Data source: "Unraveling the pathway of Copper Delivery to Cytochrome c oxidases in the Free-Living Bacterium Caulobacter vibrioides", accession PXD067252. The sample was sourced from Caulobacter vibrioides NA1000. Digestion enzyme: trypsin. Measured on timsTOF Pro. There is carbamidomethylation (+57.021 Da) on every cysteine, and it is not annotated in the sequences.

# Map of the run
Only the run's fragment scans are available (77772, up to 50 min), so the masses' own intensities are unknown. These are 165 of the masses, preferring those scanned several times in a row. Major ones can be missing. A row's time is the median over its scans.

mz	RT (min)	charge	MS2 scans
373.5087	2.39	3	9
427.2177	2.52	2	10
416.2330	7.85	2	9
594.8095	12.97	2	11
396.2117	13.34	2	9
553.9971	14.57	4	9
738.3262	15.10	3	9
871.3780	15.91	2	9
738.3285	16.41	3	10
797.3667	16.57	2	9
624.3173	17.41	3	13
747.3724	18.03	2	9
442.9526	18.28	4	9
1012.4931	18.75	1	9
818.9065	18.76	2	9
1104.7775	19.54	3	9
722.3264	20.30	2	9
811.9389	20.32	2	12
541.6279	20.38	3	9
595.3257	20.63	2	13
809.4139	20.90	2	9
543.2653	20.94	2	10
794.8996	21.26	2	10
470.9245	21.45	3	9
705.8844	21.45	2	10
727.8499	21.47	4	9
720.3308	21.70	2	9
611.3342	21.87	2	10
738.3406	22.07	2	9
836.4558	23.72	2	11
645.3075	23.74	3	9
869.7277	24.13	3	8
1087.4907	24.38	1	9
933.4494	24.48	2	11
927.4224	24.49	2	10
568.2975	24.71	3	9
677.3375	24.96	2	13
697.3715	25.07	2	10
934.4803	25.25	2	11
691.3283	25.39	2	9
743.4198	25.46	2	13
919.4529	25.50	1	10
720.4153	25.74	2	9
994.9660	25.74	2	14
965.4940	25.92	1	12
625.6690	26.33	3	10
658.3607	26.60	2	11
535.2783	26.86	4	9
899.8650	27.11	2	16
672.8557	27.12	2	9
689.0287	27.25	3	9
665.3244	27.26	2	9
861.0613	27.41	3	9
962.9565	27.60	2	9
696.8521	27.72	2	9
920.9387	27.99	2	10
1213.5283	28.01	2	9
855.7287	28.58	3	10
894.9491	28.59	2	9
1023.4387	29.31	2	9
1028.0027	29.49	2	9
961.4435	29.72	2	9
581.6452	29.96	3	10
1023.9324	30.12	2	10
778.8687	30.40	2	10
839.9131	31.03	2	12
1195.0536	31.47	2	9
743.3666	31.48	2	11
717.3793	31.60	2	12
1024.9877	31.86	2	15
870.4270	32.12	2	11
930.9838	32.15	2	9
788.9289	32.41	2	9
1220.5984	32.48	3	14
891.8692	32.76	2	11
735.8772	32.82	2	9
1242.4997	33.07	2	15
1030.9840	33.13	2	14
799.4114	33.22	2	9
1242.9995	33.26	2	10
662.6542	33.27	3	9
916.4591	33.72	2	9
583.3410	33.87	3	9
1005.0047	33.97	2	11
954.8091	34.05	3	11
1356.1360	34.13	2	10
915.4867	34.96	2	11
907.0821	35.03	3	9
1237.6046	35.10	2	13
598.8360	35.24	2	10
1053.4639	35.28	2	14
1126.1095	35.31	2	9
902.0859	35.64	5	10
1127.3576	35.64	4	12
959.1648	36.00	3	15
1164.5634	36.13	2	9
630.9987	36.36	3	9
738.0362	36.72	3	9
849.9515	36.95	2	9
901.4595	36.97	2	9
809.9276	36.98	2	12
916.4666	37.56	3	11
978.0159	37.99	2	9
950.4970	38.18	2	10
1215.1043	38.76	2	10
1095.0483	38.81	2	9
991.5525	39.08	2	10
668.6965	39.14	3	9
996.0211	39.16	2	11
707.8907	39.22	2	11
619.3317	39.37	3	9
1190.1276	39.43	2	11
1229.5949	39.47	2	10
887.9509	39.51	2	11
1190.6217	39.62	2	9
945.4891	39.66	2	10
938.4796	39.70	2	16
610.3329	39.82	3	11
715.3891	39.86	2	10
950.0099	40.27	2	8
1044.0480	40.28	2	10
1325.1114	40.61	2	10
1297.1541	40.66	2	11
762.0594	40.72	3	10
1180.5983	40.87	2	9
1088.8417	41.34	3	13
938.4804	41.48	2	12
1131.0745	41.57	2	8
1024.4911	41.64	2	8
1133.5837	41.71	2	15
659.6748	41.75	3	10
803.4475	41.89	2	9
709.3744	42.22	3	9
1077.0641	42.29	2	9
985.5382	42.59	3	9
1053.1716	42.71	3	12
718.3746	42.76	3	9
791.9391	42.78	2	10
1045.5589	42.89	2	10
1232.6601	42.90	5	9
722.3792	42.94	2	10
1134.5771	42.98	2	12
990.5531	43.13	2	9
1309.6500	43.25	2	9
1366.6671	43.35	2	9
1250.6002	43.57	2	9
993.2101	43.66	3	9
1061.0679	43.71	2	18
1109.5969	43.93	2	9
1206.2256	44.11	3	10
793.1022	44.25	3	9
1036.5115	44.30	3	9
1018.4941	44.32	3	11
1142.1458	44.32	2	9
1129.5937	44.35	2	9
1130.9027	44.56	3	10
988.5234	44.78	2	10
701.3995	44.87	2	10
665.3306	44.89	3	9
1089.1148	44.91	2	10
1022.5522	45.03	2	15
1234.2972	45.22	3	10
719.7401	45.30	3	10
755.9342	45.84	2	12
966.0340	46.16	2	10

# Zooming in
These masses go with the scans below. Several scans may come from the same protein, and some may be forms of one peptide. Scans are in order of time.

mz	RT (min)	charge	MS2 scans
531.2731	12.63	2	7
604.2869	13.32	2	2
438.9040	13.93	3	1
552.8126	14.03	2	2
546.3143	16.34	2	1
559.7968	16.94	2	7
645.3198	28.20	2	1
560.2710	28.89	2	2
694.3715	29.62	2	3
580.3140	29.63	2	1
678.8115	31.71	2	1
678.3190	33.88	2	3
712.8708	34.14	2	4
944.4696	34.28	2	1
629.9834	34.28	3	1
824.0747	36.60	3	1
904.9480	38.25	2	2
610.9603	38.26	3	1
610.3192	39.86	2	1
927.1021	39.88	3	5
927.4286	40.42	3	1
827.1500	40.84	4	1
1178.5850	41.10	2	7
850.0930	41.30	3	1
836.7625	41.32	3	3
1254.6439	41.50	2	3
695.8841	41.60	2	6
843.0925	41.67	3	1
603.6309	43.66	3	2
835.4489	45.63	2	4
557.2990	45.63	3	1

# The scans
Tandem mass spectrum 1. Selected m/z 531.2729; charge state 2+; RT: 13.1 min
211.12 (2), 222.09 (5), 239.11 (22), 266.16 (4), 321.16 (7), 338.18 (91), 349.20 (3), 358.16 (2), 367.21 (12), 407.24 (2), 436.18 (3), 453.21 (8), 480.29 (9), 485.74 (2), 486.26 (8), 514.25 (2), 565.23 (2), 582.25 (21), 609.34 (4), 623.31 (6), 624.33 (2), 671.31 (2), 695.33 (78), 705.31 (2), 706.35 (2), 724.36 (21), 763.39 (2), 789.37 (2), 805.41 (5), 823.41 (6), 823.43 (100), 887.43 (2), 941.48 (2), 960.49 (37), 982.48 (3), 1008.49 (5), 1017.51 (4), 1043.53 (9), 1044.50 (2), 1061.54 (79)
Labelled peaks: y2 338.18, y3 453.21, y4 582.25, y5 695.33, y6 823.43, y7 960.49, b2 239.11, b3 367.21, b4 480.29, b5 609.34, b6 724.36, b7 887.43, y2-NH3 321.16, y3-NH3 436.18, y4-NH3 565.23, b3-H2O 349.20, b6-H2O 706.35, a2 211.12, precursor 1061.54, int HK 266.16, int IED 358.16, int KIED 486.26
Ranking: {"THKIEDYR": "99%"}
Protein: Elongation factor G (fusA, B8H414)

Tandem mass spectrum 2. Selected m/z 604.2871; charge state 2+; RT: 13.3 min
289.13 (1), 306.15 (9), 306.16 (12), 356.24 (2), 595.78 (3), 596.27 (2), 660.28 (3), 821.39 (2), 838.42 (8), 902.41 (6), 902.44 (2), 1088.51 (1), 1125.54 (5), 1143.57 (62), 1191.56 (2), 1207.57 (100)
Labelled peaks: y2 306.16, b8 902.41, y2-NH3 289.13, b8-CH4SO 838.42, precursor-NH3^2 595.78, precursor 1207.57
Ranking: {"RGM[Oxidation]IQGQDMR": "60%"}
Protein: Elongation factor G (fusA, B8H414), if the peptide is right

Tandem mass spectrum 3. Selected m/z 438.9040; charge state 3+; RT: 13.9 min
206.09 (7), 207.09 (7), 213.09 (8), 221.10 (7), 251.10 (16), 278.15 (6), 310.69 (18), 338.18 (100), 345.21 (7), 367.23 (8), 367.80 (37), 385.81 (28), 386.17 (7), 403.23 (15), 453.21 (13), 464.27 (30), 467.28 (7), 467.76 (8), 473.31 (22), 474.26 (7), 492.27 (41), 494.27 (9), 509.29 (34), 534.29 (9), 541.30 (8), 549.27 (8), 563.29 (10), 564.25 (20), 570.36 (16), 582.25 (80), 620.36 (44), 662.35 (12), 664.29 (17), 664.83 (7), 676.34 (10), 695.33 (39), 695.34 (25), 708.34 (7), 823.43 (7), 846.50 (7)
Relative to scan 1, the neutral mass is about 253.16 Da heavier. Recurring here: scan 1's y2, y3, y4, y5 and y6. Shifted by that mass: scan 1's b2 to 492.27 (b4 here), b3 to 620.36 (b5 here).
Labelled peaks: y2 338.18, y3 453.21, y4 582.25, y5 695.34, y6 823.43, b4 492.27, b5 620.36, b5^2 310.69, b6^2 367.23, y4-H2O 564.25, b4-H2O 474.26, a4 464.27
Ranking: {"PRTHKIEDYR": "99%"}
Protein: Elongation factor G (fusA, B8H414)

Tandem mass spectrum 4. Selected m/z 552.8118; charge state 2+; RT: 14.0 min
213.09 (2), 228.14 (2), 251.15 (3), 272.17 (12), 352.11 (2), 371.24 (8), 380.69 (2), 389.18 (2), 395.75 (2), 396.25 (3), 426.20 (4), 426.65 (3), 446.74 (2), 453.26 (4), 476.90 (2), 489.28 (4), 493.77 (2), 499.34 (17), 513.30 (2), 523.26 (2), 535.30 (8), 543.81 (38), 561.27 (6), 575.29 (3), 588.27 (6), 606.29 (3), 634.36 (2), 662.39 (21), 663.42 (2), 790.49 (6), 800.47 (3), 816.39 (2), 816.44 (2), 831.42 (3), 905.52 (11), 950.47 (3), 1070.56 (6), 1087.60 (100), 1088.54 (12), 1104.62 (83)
Labelled peaks: y2 272.17, y3 371.24, y4 499.34, y5 662.39, y6 790.49, y6^2 395.75, y7 905.52, y7^2 453.26, b5 606.29, b4-NH3 426.20, precursor-H2O^2 543.81
Ranking: {"QADKYKVPR": "99%"}
Protein: Elongation factor G (fusA, B8H414)

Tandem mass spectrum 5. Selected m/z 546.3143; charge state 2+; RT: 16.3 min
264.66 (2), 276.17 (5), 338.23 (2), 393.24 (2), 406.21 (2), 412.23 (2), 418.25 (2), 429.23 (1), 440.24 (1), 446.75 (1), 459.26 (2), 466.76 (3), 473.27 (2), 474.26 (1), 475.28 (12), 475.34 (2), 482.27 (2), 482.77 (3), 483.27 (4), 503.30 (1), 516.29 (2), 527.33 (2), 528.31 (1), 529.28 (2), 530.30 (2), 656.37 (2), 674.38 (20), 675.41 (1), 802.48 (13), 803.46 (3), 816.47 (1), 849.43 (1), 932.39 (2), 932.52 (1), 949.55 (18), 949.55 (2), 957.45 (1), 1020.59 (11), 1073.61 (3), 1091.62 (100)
Labelled peaks: y5 674.38, y6 802.48, y7 949.55, y7^2 475.28, y8 1020.59, b4 418.25, b7 816.47, b8^2 473.27, y4-H2O 527.33, y4-NH3 528.31, y4-NH3^2 264.66, y5-H2O 656.37, y6-NH3^2 393.24, y7-NH3 932.52, y7-NH3^2 466.76, b5-H2O 529.28, precursor 1091.62
Ranking: {"AAFKELREK": "99%"}
Protein: Elongation factor G (fusA, B8H414)

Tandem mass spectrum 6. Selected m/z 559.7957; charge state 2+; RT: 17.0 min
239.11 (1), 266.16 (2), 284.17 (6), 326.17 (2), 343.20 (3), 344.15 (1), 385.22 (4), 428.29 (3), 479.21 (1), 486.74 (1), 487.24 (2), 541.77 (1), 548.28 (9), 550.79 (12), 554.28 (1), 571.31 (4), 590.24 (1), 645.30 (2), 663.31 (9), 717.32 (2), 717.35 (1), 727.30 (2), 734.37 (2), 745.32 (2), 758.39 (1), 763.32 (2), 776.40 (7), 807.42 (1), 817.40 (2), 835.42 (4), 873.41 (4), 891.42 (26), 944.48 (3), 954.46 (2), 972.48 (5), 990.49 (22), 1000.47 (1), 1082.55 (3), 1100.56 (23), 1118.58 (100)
Labelled peaks: y2 284.17, y3 385.22, y4 548.28, y5 663.31, y6 776.40, y7 891.42, y8 990.49, b3 343.20, b5 571.31, b6 734.37, b7 835.42, b8 972.48, b8^2 486.74, y2-H2O 266.16, y5-H2O 645.30, y6-H2O 758.39, y7-H2O 873.41, b3-NH3 326.17, b5-NH3 554.28, b6-NH3 717.35, b7-H2O 817.40, b8-H2O 954.46, a7 807.42, a8 944.48, precursor-H2O^2 550.79, precursor 1118.58, int DID 344.15
Ranking: {"KVDIDYTHK": "99%"}
Protein: Elongation factor G (fusA, B8H414)

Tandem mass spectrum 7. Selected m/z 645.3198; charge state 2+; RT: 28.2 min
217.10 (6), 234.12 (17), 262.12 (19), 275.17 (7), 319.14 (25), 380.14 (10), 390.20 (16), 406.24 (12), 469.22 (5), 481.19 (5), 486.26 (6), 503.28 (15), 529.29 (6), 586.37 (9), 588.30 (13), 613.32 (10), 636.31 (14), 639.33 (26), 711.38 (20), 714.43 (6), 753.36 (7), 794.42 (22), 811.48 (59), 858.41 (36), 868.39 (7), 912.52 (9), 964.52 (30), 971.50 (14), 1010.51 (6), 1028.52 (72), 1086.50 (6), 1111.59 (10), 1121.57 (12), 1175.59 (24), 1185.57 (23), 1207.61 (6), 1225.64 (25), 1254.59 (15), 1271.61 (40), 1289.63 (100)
Labelled peaks: y3 275.17, y4 390.20, y5 503.28, y7 711.38, y8 858.41, y9 971.50, y9^2 486.26, y10 1028.52, y11 1175.59, y11^2 588.30, b2 262.12, b3 319.14, b10 1086.50, y8-CH4SO 794.42, y10-CH4SO 964.52, y10-H2O 1010.51, y11-CH4SO 1111.59, a2 234.12, precursor-CH4SO^2 613.32, precursor-H2O^2 636.31, precursor 1289.63, int IM[Oxidation]AH 469.22
Ranking: {"NFGIM[Oxidation]AHIDAGK": "99%"}
Protein: Elongation factor G (fusA, B8H414)

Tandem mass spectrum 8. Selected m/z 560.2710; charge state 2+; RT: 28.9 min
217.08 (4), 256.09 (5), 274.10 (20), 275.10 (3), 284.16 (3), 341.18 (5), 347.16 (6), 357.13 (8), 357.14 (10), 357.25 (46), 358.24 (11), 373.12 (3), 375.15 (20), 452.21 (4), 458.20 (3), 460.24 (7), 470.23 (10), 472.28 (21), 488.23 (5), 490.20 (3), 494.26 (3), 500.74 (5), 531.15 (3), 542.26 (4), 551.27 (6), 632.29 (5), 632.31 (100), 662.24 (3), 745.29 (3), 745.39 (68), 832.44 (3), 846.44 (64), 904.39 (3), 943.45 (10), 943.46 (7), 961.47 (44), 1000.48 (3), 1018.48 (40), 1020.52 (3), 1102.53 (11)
Labelled peaks: y3 357.25, y4 472.28, y5 632.31, y6 745.39, y7 846.44, y8 961.47, y9 1018.48, b3 274.10, b4 375.15, b5 488.23, y8-H2O 943.46, y9-H2O 1000.48, y9-H2O^2 500.74, b3-H2O 256.09, b4-H2O 357.14, b5-H2O 470.23, b7-H2O 745.29, a4 347.16, a5 460.24, precursor-H2O^2 551.27, int DT 217.08, int CDP 373.12, int DTLC 490.20
Ranking: {"TGDTLCDPLK": "99%"}
Protein: Elongation factor G (fusA, B8H414)

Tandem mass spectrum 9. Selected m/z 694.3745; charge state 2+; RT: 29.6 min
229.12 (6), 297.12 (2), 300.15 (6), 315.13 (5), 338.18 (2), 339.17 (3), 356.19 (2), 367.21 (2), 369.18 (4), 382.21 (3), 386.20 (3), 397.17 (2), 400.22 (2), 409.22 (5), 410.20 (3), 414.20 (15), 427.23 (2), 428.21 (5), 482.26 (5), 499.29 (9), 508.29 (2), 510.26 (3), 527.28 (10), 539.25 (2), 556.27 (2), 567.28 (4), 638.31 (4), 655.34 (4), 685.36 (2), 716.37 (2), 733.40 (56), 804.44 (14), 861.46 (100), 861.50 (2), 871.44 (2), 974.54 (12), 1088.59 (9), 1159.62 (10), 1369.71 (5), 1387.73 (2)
Labelled peaks: y2 338.18, y3 409.22, y4 508.29, y6 733.40, y6^2 367.21, y7 804.44, y8 861.46, y9 974.54, y10 1088.59, y11 1159.62, b2 229.12, b3 300.15, b4 414.20, b5 527.28, b7 655.34, y6-NH3 716.37, b4-NH3 397.17, b5-NH3 510.26, b6-NH3 567.28, b7-NH3 638.31, a4 386.20, a5 499.29, precursor-H2O^2 685.36, precursor 1387.73, int EAN-H2O 297.12, int EAN 315.13, int ANIG 356.19, int EANI 428.21
Ranking: {"VEANIGAPQVAYR": "99%"}
Protein: Elongation factor G (fusA, B8H414)

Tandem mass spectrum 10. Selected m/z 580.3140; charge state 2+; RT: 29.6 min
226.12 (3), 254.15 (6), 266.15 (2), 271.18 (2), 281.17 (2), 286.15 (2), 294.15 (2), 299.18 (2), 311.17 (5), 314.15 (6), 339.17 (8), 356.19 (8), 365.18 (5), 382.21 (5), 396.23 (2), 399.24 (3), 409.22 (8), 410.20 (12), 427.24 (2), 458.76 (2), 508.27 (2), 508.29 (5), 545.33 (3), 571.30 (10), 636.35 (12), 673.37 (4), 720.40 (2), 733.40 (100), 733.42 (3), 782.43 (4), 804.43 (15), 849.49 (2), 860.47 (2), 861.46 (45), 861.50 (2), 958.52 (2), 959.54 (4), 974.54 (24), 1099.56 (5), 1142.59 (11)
Compared with scan 9, the neutral mass is about 228.12 Da lighter. Shared peaks include scan 9's y3, y4, y6, y7, y8 and y9.
Labelled peaks: y3 409.22, y4 508.29, y5 636.35, y6 733.40, y7 804.43, y8 861.46, y9 974.54, b4 356.19, b5 427.24, b4-NH3 339.17, b5-NH3 410.20, a3 271.18, int PQ 226.12
Ranking: {"ANIGAPQVAYR": "99%"}
Protein: Elongation factor G (fusA, B8H414)

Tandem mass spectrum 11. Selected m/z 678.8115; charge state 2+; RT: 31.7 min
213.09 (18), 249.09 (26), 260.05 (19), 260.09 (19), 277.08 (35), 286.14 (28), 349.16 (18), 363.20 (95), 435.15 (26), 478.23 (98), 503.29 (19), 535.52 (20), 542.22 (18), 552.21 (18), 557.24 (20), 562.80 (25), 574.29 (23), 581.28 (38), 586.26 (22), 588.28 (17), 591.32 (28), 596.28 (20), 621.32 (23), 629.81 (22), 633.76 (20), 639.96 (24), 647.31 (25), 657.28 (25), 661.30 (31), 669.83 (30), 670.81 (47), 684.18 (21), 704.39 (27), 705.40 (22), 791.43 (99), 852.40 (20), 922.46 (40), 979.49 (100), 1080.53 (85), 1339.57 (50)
Labelled peaks: y3 363.20, y4 478.23, y5 591.32, y6 704.39, y7 791.43, y8 922.46, y9 979.49, y10 1080.53, b2 277.08, b4 435.15, y5-NH3 574.29, y11-H2O^2 596.28, a2 249.09
Ranking: {"M[Oxidation]ETGMSLLN[Deamidated]STR": "99%"}
Protein: Elongation factor G (fusA, B8H414)

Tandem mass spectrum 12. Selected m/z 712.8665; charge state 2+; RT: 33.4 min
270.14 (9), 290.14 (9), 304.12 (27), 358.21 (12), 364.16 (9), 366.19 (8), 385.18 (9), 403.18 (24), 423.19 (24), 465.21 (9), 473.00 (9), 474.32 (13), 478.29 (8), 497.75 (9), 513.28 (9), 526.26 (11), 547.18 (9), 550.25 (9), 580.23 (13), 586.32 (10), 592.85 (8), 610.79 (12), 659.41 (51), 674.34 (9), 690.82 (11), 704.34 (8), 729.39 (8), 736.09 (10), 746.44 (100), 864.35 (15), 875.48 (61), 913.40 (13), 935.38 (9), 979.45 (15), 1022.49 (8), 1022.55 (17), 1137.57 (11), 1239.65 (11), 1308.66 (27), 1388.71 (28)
Labelled peaks: y4 474.32, y6 659.41, y7 746.44, y8 875.48, y9 1022.55, y10 1137.57, b4 403.18, b5 550.25, b3-H2O 270.14, int STD 304.12
Ranking: {"VSTDFESGQTILK": "99%"}
Protein: Elongation factor G (fusA, B8H414)

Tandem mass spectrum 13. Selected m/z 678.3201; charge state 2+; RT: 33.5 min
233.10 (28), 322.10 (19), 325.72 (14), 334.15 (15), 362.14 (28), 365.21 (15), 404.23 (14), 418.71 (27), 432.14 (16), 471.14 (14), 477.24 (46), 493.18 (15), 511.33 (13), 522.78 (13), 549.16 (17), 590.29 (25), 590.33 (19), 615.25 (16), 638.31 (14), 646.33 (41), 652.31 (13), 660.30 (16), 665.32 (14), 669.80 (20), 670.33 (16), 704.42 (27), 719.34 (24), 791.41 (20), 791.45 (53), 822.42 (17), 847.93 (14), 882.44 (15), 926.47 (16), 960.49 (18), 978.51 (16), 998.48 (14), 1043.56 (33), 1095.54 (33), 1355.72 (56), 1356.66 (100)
Labelled peaks: y4 477.24, y5 590.33, y10 1095.54, b3 362.14, a2 233.10, a3 334.15, precursor-NH3^2 669.80
Ranking: {"METGM[Oxidation]SLLNSTR": "80%", "M[Oxidation]ETGMSLLNSTR": "5%"}
Positional isomers that this scan does not fully resolve.
Protein: Elongation factor G (fusA, B8H414)

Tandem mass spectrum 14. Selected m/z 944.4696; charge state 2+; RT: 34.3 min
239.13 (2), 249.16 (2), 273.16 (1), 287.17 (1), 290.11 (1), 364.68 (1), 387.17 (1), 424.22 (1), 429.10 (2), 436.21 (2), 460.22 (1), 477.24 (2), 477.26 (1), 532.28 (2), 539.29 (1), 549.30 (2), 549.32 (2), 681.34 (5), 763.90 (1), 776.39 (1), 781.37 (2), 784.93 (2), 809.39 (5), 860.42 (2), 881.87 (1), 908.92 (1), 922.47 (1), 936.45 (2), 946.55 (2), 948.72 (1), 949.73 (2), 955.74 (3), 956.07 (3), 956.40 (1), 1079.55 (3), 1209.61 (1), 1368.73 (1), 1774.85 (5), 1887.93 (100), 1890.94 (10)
Labelled peaks: y4 477.24, y10 1079.55, y16 1774.85, b5 549.30, b7 809.39, y4-NH3 460.22, b5-NH3 532.28, a2 249.16, precursor 1887.93
Ranking: {"IYSGKMETGMSLLNSTR": "90%"}
Protein: Elongation factor G (fusA, B8H414)

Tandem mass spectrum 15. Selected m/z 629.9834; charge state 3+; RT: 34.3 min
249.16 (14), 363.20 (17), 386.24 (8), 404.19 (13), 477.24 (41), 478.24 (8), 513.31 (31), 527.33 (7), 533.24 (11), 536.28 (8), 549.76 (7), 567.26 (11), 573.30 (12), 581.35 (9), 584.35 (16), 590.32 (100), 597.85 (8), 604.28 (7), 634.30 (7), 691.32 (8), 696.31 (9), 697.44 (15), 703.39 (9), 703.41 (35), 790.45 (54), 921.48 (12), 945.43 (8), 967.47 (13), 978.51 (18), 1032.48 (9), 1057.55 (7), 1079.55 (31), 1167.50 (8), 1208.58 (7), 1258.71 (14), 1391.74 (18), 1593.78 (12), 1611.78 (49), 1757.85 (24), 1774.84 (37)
The same neutral mass as scan 14, at another charge and at about the same time. Shared peaks include scan 14's y4, y10 and y16.
Labelled peaks: y3 363.20, y4 477.24, y5 590.32, y6 703.41, y7 790.45, y8 921.48, y9 978.51, y10 1079.55, y11 1208.58, y15 1611.78, y16 1774.84, b9 967.47, b10^2 549.76, y5-NH3 573.30, y15-H2O 1593.78, y16-NH3 1757.85, b11-H2O 1167.50, a2 249.16, int SGKM 404.19
Ranking: {"IYSGKMETGMSLLNSTR": "99%"}
Protein: Elongation factor G (fusA, B8H414)

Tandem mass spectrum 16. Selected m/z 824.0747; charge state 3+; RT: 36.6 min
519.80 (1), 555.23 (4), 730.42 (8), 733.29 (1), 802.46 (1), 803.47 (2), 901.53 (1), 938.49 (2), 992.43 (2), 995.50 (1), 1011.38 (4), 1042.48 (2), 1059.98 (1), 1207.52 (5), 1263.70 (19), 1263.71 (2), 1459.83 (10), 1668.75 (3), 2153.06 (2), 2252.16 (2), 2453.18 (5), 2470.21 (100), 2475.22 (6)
Labelled peaks: y7 802.46, y8 901.53, y9^2 519.80, y11 1263.70, y13 1459.83, y13^2 730.42, y17^2 995.50, y18 2153.06, y19 2252.16, b6 733.29, b8 1011.38, b10 1207.52, b14 1668.75, b17^2 992.43, precursor 2470.21
Ranking: {"SMVYDHYDPVPQHVADEVIKK": "99%"}
Protein: Elongation factor G (fusA, B8H414)

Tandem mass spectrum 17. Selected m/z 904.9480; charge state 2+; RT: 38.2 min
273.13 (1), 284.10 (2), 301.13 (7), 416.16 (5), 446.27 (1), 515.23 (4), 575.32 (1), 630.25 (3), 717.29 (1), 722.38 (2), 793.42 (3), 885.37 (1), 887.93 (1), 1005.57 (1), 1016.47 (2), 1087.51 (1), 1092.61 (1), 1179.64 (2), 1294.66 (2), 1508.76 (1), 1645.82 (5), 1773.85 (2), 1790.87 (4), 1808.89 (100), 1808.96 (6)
Labelled peaks: y4 446.27, y5 575.32, y6 722.38, y7 793.42, y9 1005.57, y10 1092.61, y11 1179.64, y12 1294.66, y14 1508.76, y15 1645.82, b2 301.13, b3 416.16, b4 515.23, b5 630.25, b6 717.29, b9 1016.47, b10 1087.51, b8-H2O 885.37, a2 273.13, precursor 1808.89
Ranking: {"YHDVDSSVLAFEIASR": "99%"}
Protein: Elongation factor G (fusA, B8H414)

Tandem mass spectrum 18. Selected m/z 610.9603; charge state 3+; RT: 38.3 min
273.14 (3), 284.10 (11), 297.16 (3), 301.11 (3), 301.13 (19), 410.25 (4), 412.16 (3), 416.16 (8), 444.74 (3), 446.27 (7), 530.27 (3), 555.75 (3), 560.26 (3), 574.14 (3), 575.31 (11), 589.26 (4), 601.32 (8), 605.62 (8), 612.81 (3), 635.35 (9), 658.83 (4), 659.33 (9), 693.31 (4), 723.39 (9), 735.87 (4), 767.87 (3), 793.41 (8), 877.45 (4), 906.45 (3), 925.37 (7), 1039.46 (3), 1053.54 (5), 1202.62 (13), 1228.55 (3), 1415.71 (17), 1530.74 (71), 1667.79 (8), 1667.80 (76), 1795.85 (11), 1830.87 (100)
Against scan 17, the neutral mass is about 21.98 Da heavier. The peaks in common include that scan's b2, b3, y4, y5 and y7. Moved by the same mass: that scan's y14 to 1530.74, y15 to 1667.80.
Labelled peaks: y4 446.27, y5 575.31, y7 793.41, y12^2 658.83, y13 1415.71, y14 1530.74, y15 1667.80, b2 301.13, b3 416.16, b8 925.37, b12^2 693.31, a2 273.14, precursor 1830.87
Ranking: {"YHDVDSSVLAFEIASR with a sodium ion in place of a proton (+21.982 Da) (unlocalised)": "90%"}
Protein: Elongation factor G (fusA, B8H414)

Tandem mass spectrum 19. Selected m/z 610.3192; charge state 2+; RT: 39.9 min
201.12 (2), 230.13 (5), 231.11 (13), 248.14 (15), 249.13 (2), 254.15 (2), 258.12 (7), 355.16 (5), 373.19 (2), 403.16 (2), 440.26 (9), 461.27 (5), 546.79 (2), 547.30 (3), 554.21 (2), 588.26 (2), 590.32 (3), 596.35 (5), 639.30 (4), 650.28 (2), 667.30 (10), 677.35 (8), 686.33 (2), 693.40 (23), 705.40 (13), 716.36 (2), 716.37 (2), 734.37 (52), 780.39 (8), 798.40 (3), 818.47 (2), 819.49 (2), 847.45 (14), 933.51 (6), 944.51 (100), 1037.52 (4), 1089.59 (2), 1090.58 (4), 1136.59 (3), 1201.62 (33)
Labelled peaks: y4 461.27, y5 590.32, y6 677.35, y7 734.37, y8 847.45, y9 944.51, b3 373.19, y7-H2O 716.36, b2-H2O 258.12, a2 248.14
Ranking: {"QFPIGSESNLK": "99%"}
Protein: Elongation factor G (fusA, B8H414)

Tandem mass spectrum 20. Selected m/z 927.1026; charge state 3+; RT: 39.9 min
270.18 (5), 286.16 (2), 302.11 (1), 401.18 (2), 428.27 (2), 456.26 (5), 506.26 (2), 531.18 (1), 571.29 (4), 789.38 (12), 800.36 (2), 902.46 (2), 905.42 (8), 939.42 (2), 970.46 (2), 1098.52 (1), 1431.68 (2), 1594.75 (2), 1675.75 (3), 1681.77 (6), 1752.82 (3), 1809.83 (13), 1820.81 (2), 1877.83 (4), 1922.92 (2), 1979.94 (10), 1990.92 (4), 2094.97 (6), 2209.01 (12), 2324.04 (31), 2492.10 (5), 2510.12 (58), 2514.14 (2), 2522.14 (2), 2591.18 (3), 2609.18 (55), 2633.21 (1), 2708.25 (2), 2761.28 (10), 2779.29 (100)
Labelled peaks: y4 506.26, y7 789.38, y8 902.46, y12 1431.68, y13 1594.75, y14 1681.77, y15 1752.82, y16 1809.83, y16^2 905.42, y17 1922.92, y18 1979.94, y19 2094.97, y20 2209.01, y21 2324.04, y22 2510.12, y23 2609.18, y24 2708.25, b3 270.18, b4 456.26, b5 571.29, b7 800.36, b9 970.46, b11 1098.52, b17 1877.83, b17^2 939.42, b18 1990.92, b24 2633.21, y22-H2O 2492.10, y23-H2O 2591.18, a4 428.27, precursor 2779.29, int VW 286.16, int WD 302.11, int VWD 401.18, int WDND 531.18
Ranking: {"AVVWDNDGLGASYRDEEIPADLMDK": "99%"}
Protein: Elongation factor G (fusA, B8H414)

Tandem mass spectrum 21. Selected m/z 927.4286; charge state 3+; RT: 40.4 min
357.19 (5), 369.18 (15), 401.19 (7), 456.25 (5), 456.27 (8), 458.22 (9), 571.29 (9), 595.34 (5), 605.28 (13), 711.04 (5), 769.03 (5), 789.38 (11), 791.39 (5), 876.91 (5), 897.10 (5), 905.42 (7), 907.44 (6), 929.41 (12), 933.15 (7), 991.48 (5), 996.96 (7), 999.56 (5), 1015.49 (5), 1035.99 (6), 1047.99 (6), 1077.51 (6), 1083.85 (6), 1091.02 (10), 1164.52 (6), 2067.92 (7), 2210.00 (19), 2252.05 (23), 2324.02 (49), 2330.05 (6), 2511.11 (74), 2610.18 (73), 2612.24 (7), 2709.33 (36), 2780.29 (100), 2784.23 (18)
Relative to scan 20, the neutral mass is about 0.98 Da heavier. Recurring here: that scan's b4, b5, y7 and y16^2. Moved by the same mass: scan 20's y20 to 2210.00, y22 to 2511.11, y23 to 2610.18.
Labelled peaks: y7 789.38, y15^2 876.91, y16^2 905.42, y19^2 1047.99, y20 2210.00, y22 2511.11, y23 2610.18, b4 456.27, b5 571.29, precursor 2780.29
Ranking: {"AVVWDN[Deamidated]DGLGASYRDEEIPADLMDK": "85%"}
Protein: Elongation factor G (fusA, B8H414)

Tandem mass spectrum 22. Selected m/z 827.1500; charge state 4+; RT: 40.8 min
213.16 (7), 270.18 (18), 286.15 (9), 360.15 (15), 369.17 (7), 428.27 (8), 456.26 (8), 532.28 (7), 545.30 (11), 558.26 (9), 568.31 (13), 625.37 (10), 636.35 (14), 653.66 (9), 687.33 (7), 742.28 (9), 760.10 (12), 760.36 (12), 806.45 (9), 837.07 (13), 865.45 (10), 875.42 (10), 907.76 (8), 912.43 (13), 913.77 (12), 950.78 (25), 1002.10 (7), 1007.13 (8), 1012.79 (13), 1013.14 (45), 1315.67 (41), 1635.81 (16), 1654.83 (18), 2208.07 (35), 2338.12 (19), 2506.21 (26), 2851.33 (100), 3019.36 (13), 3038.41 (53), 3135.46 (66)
Compared with scan 20, this peptide measures about 526.28 Da heavier. Recurring here: scan 20's b3 and b4. Shifted by that mass: scan 20's y7 to 1315.67 (y12 here), y14 to 2208.07 (y19 here), y18 to 2506.21 (y23 here), y23 to 3135.46 (y28 here).
Labelled peaks: y5 545.30, y12 1315.67, y19 2208.07, y20^3 760.36, y23 2506.21, y25^3 912.43, y26^3 950.78, y27^3 1012.79, y28 3135.46, b3 270.18, b4 456.26, y27-NH3 3019.36, a4 428.27
Ranking: {"AVVWDNDGLGASYRDEEIPADLMDKAVEAR": "90%"}
Protein: Elongation factor G (fusA, B8H414)

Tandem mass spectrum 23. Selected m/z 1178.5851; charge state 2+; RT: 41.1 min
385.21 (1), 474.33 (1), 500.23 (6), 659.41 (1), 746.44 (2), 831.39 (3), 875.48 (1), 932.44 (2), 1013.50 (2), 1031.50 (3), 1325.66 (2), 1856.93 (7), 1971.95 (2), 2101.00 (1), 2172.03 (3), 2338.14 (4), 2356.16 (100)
Compared with scan 12, this peptide measures about 931.44 Da heavier. The peaks in common include that scan's y4, y6, y7 and y8.
Labelled peaks: y4 474.33, y6 659.41, y7 746.44, y8 875.48, y12 1325.66, y17 1856.93, y18 1971.95, y19 2101.00, y20 2172.03, b4 385.21, b5 500.23, b8 831.39, b9 932.44, b10 1031.50, b10-H2O 1013.50, precursor 2356.16
Ranking: {"LAAEDPSFTVSTDFESGQTILK": "99%"}
Protein: Elongation factor G (fusA, B8H414)

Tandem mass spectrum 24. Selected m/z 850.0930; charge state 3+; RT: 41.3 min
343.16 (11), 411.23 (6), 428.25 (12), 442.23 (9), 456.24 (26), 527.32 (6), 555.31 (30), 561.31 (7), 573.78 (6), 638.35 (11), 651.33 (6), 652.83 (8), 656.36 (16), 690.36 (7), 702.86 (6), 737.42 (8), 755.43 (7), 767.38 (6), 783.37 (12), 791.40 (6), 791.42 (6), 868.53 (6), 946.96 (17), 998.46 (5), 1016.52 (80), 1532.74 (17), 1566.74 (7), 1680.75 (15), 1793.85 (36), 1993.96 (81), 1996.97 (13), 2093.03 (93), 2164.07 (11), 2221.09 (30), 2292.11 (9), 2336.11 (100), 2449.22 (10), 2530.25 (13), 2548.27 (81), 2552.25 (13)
Labelled peaks: y4 561.31, y5 690.36, y6 791.40, y8 1016.52, y11^2 651.33, y15 1680.75, y16 1793.85, y17^2 946.96, y18 1993.96, y19 2093.03, y20 2164.07, y21 2221.09, y22 2336.11, y23 2449.22, b5 456.24, b6 555.31, b7 656.36, b8 755.43, b9 868.53, b16 1532.74, b7-H2O 638.35, b8-H2O 737.42, a5 428.25, precursor 2548.27, int DGAV 343.16
Ranking: {"VLDGAVTVLDGNAGVEPQTETVWR with a sodium ion in place of a proton (+21.982 Da) (unlocalised)": "90%"}
Protein: Elongation factor G (fusA, B8H414)

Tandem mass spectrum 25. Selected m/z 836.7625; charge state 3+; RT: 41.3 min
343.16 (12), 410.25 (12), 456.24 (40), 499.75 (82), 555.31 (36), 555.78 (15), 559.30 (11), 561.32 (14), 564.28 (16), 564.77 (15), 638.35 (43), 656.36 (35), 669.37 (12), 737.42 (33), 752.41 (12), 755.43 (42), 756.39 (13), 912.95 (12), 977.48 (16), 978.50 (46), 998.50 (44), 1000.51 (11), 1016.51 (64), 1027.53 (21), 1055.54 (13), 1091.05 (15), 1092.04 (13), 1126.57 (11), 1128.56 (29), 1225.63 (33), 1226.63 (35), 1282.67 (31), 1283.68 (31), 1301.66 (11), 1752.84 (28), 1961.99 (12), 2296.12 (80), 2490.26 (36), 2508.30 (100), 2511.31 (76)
Labelled peaks: y4 561.32, y8 998.50, y8^2 499.75, y9^2 564.28, y10 1226.63, y18^2 977.48, y21^2 1091.05, y22 2296.12, b5 456.24, b6 555.31, b7 656.36, b8 755.43, b13 1225.63, b14 1282.67, b7-H2O 638.35, b8-H2O 737.42, int DGAV 343.16, b14 M+1 1283.68
Ranking: {"VLDGAVTVLDGNAGVEPQT[Dehydrated]ETVWR": "25%", "VLDGAVTVLDGNAGVEPQTE[Dehydrated]TVWR": "10%"}
Positional isomers that this scan does not fully resolve.
Protein: Elongation factor G (fusA, B8H414), if the peptide is right

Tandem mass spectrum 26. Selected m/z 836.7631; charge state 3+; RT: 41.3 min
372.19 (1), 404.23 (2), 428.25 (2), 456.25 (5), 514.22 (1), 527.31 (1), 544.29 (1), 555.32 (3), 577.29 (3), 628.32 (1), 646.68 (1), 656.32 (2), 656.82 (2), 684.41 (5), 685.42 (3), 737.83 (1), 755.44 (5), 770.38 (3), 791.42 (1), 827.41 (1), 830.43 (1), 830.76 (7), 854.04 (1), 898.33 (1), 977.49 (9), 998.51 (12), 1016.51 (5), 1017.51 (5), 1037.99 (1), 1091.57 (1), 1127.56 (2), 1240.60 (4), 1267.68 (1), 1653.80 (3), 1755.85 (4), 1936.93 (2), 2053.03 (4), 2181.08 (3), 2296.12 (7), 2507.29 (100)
Labelled peaks: y6 791.42, y8 1016.51, y18^2 977.49, y19 2053.03, y21 2181.08, y22 2296.12, b5 456.25, b6 555.32, b8 755.44, y4-NH3 544.29, y8-H2O 998.51, y9-H2O 1127.56, y18-NH3 1936.93, precursor-H2O^3 830.76, int PQTETV 656.32, y8 M+1 1017.51
Ranking: {"VLDGAVTVLD[Dehydrated]GNAGVEPQTETVWR": "20%", "VLDGAVTVLDGNAGVE[Dehydrated]PQTETVWR": "15%"}
Positional isomers that this scan does not fully resolve.
Protein: Elongation factor G (fusA, B8H414), if the peptide is right

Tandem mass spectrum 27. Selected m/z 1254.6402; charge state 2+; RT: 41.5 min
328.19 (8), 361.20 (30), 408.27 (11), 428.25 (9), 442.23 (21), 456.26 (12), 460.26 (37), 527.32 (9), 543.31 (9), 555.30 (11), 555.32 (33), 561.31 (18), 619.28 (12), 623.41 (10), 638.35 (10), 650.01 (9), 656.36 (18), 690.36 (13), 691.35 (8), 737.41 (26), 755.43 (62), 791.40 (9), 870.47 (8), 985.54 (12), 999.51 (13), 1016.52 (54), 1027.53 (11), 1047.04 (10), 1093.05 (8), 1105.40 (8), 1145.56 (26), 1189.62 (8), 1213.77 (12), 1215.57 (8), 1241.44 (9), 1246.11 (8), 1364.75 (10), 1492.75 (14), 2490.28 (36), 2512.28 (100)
Labelled peaks: y2 361.20, y3 460.26, y4 561.31, y5 690.36, y6 791.40, y8 1016.52, y9 1145.56, b3 328.19, b6 555.32, b7 656.36, b8 755.43, b16 1492.75, y4-H2O 543.31, b7-H2O 638.35, b8-H2O 737.41, b13-H2O 1189.62, a6 527.32, precursor-NH3^2 1246.11
Ranking: {"VLDGAVTVLD[Dehydrated]GNAGVEPQTETVWR": "35%"}
Protein: Elongation factor G (fusA, B8H414), if the peptide is right

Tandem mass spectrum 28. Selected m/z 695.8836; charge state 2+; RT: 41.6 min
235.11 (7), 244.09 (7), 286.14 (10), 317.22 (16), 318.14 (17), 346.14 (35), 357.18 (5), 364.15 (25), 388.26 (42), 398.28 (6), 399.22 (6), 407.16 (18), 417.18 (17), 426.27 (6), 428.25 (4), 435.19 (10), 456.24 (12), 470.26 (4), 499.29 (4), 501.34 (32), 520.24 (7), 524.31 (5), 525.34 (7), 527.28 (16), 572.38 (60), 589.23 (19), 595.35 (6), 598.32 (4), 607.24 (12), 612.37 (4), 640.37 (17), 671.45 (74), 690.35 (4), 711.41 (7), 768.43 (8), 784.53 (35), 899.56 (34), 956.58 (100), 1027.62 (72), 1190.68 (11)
Labelled peaks: y3 317.22, y4 388.26, y5 501.34, y6 572.38, y7 671.45, y8 784.53, y9 899.56, y10 956.58, y11 1027.62, y12 1190.68, b3 364.15, b4 435.19, b6 607.24, b3-H2O 346.14, b4-H2O 417.18, b6-H2O 589.23, int AY 235.11, int AGD 244.09, int GDI 286.14, int AGDI 357.18, int YAGD 407.16
Ranking: {"EAYAGDIVALAGLK": "99%"}
Protein: Elongation factor G (fusA, B8H414)

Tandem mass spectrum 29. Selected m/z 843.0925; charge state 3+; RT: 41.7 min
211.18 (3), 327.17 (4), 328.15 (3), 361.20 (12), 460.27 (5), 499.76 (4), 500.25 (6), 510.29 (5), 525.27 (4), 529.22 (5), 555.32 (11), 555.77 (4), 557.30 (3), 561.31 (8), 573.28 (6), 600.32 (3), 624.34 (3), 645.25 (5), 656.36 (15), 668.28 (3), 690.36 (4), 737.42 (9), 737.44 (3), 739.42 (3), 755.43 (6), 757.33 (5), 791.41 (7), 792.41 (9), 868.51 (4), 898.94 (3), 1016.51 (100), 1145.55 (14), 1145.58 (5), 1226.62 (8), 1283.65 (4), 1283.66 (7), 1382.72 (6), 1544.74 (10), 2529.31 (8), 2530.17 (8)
Against scan 24, this peptide measures about 21.00 Da lighter. The peaks in common include scan 24's b6, b7, b8, b9, y4, y5, y6 and y8.
Labelled peaks: y2 361.20, y3 460.27, y4 561.31, y5 690.36, y6 791.41, y8 1016.51, y9 1145.55, y9^2 573.28, y14 1544.74, b6 555.32, b7 656.36, b8 755.43, b9 868.51, b13 1226.62, b14 1283.65, b15 1382.72, y8-H2O^2 499.76, y8-NH3^2 500.25, b8-H2O 737.42, int PQT 327.17
Ranking: {"VLDGAVTVLDGN[Deamidated]AGVEPQTETVWR": "95%"}
Protein: Elongation factor G (fusA, B8H414)

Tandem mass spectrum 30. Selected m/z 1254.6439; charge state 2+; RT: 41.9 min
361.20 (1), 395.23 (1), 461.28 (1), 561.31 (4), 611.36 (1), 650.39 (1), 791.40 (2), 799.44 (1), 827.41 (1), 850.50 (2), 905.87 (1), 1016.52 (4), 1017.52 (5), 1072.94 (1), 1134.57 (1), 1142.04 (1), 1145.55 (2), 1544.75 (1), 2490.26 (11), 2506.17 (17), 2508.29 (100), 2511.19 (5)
Labelled peaks: y2 361.20, y4 561.31, y6 791.40, y8 1016.52, y9 1145.55, b9 850.50, y8 M+1 1017.52
Ranking: {"VLDGAVT[Dehydrated]VLDGNAGVEPQTETVWR": "20%", "VLD[Dehydrated]GAVTVLDGNAGVEPQTETVWR": "10%"}
Positional isomers that this scan does not fully resolve.
Protein: Elongation factor G (fusA, B8H414), if the peptide is right

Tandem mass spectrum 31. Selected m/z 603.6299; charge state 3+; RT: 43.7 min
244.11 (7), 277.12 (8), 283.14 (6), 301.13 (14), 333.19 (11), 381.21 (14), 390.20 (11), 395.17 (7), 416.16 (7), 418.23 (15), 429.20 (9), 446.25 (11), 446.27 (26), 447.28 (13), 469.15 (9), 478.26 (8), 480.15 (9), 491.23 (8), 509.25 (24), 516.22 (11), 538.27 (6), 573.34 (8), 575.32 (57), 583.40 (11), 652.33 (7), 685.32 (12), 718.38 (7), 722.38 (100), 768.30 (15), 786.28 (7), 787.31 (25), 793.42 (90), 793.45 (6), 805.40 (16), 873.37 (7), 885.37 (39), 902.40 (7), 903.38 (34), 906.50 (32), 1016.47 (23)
Same neutral mass as scan 17, in a different charge state, but 5 min later. Shared peaks include scan 17's b2, b3, b9, y4, y5, y6 and y7.
Labelled peaks: y3 333.19, y4 446.27, y5 575.32, y6 722.38, y7 793.42, y8 906.50, b2 301.13, b3 416.16, b8 903.38, b9 1016.47, b8-H2O 885.37, int FE 277.12, int FEI 390.20
Ranking: {"YHDVDSSVLAFEIASR": "99%"}
Protein: Elongation factor G (fusA, B8H414)

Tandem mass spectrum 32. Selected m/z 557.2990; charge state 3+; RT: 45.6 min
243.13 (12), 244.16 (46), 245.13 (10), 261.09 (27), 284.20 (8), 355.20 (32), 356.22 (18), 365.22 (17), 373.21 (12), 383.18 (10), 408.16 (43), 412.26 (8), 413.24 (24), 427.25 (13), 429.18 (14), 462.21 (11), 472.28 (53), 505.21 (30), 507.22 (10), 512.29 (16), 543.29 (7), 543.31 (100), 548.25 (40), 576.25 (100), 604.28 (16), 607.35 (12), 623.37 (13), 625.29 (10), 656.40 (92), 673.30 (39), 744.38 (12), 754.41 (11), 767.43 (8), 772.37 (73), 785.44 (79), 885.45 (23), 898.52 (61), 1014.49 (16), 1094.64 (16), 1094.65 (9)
Labelled peaks: y2 244.16, y3 373.21, y4 472.28, y5 543.31, y6 656.40, y7 785.44, y8 898.52, y10 1094.64, b2 261.09, b3 408.16, b4 505.21, b5 576.25, b6 673.30, b7 772.37, b8 885.45, b9 1014.49, y3-H2O 355.20, y7-H2O 767.43, a5 548.25, int IE 243.13, int FP 245.13, int IAV 284.20, int IEI 356.22, int PAPV 365.22, int EIAV 413.24, int IEIA 427.25, int PAPVIE 607.35, int PVIEIA 623.37
Ranking: {"MEFPAPVIEIAVEPK": "99%"}
Protein: Elongation factor G (fusA, B8H414)

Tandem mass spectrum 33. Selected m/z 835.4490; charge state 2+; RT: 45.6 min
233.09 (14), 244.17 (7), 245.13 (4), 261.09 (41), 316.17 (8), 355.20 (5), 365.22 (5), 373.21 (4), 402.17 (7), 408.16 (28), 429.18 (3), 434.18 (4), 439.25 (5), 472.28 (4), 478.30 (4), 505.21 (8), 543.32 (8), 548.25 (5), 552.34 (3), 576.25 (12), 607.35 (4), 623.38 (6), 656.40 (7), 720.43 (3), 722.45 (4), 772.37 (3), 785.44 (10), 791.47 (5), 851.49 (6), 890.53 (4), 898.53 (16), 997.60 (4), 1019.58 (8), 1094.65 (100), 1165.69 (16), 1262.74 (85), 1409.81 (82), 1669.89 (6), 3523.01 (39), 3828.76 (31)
The same neutral mass as scan 32, in a different charge state and at about the same time. Shared peaks include that scan's y2, y3, y4, y5, y6, y7, y8 and y10.
Labelled peaks: y2 244.17, y3 373.21, y4 472.28, y5 543.32, y6 656.40, y7 785.44, y8 898.53, y9 997.60, y10 1094.65, y11 1165.69, y12 1262.74, y13 1409.81, b2 261.09, b3 408.16, b4 505.21, b5 576.25, b7 772.37, y3-H2O 355.20, a2 233.09, a5 548.25, precursor 1669.89, int FP 245.13, int FPA 316.17, int PAPV 365.22, int PVIE 439.25, int PAPVI 478.30, int PVIEI 552.34, int PAPVIE 607.35, int PVIEIA 623.38
Ranking: {"MEFPAPVIEIAVEPK": "99%"}
Protein: Elongation factor G (fusA, B8H414)

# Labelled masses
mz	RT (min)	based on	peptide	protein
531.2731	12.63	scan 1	THKIEDYR	fusA
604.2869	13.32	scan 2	RGM[Oxidation]IQGQDMR (uncertain)	fusA, if the peptide is right
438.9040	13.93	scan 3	PRTHKIEDYR	fusA
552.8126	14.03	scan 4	QADKYKVPR	fusA
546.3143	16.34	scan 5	AAFKELREK	fusA
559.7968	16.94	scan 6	KVDIDYTHK	fusA
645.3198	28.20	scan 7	NFGIM[Oxidation]AHIDAGK	fusA
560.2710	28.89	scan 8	TGDTLCDPLK	fusA
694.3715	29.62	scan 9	VEANIGAPQVAYR	fusA
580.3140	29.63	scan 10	ANIGAPQVAYR	fusA
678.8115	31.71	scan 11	M[Oxidation]ETGMSLLN[Deamidated]STR	fusA
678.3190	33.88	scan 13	METGM[Oxidation]SLLNSTR (site uncertain)	fusA
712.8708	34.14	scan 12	VSTDFESGQTILK	fusA
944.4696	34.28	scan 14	IYSGKMETGMSLLNSTR	fusA
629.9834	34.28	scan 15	IYSGKMETGMSLLNSTR	fusA
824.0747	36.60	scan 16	SMVYDHYDPVPQHVADEVIKK	fusA
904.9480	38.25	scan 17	YHDVDSSVLAFEIASR	fusA
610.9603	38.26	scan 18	YHDVDSSVLAFEIASR with a sodium ion in place of a proton (+21.982 Da); the site is not settled	fusA
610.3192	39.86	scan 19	QFPIGSESNLK	fusA
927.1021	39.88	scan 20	AVVWDNDGLGASYRDEEIPADLMDK	fusA
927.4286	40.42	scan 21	AVVWDN[Deamidated]DGLGASYRDEEIPADLMDK	fusA
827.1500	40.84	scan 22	AVVWDNDGLGASYRDEEIPADLMDKAVEAR	fusA
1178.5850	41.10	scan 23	LAAEDPSFTVSTDFESGQTILK	fusA
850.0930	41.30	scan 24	VLDGAVTVLDGNAGVEPQTETVWR with a sodium ion in place of a proton (+21.982 Da); the site is not settled	fusA
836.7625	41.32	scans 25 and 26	VLDGAVTVLDGNAGVEPQT[Dehydrated]ETVWR (only a guess)	fusA, if the peptide is right
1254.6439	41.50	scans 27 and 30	VLDGAVTVLD[Dehydrated]GNAGVEPQTETVWR (only a guess)	fusA, if the peptide is right
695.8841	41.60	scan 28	EAYAGDIVALAGLK	fusA
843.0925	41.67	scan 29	VLDGAVTVLDGN[Deamidated]AGVEPQTETVWR	fusA
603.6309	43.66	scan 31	YHDVDSSVLAFEIASR	fusA
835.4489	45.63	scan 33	MEFPAPVIEIAVEPK	fusA
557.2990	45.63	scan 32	MEFPAPVIEIAVEPK	fusA

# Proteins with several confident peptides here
- Scans 1, 3, 4, 5, 6, 7, 8, 9, 10, 11, 12, 13, 14, 15, 16, 17, 18, 19, 20, 21, 22, 23, 24, 28, 29, 31, 32 and 33: 21 peptides of Elongation factor G (fusA, B8H414). These scans cover residues 2-23, 98-130, 163-173, 183-212, 330-346, 368-381, 385-394, 402-416, 431-452, 472-484, 490-498, 572-596 and 670-690 of its 692 residues. Scans 2, 25, 26, 27 and 30 may belong here too.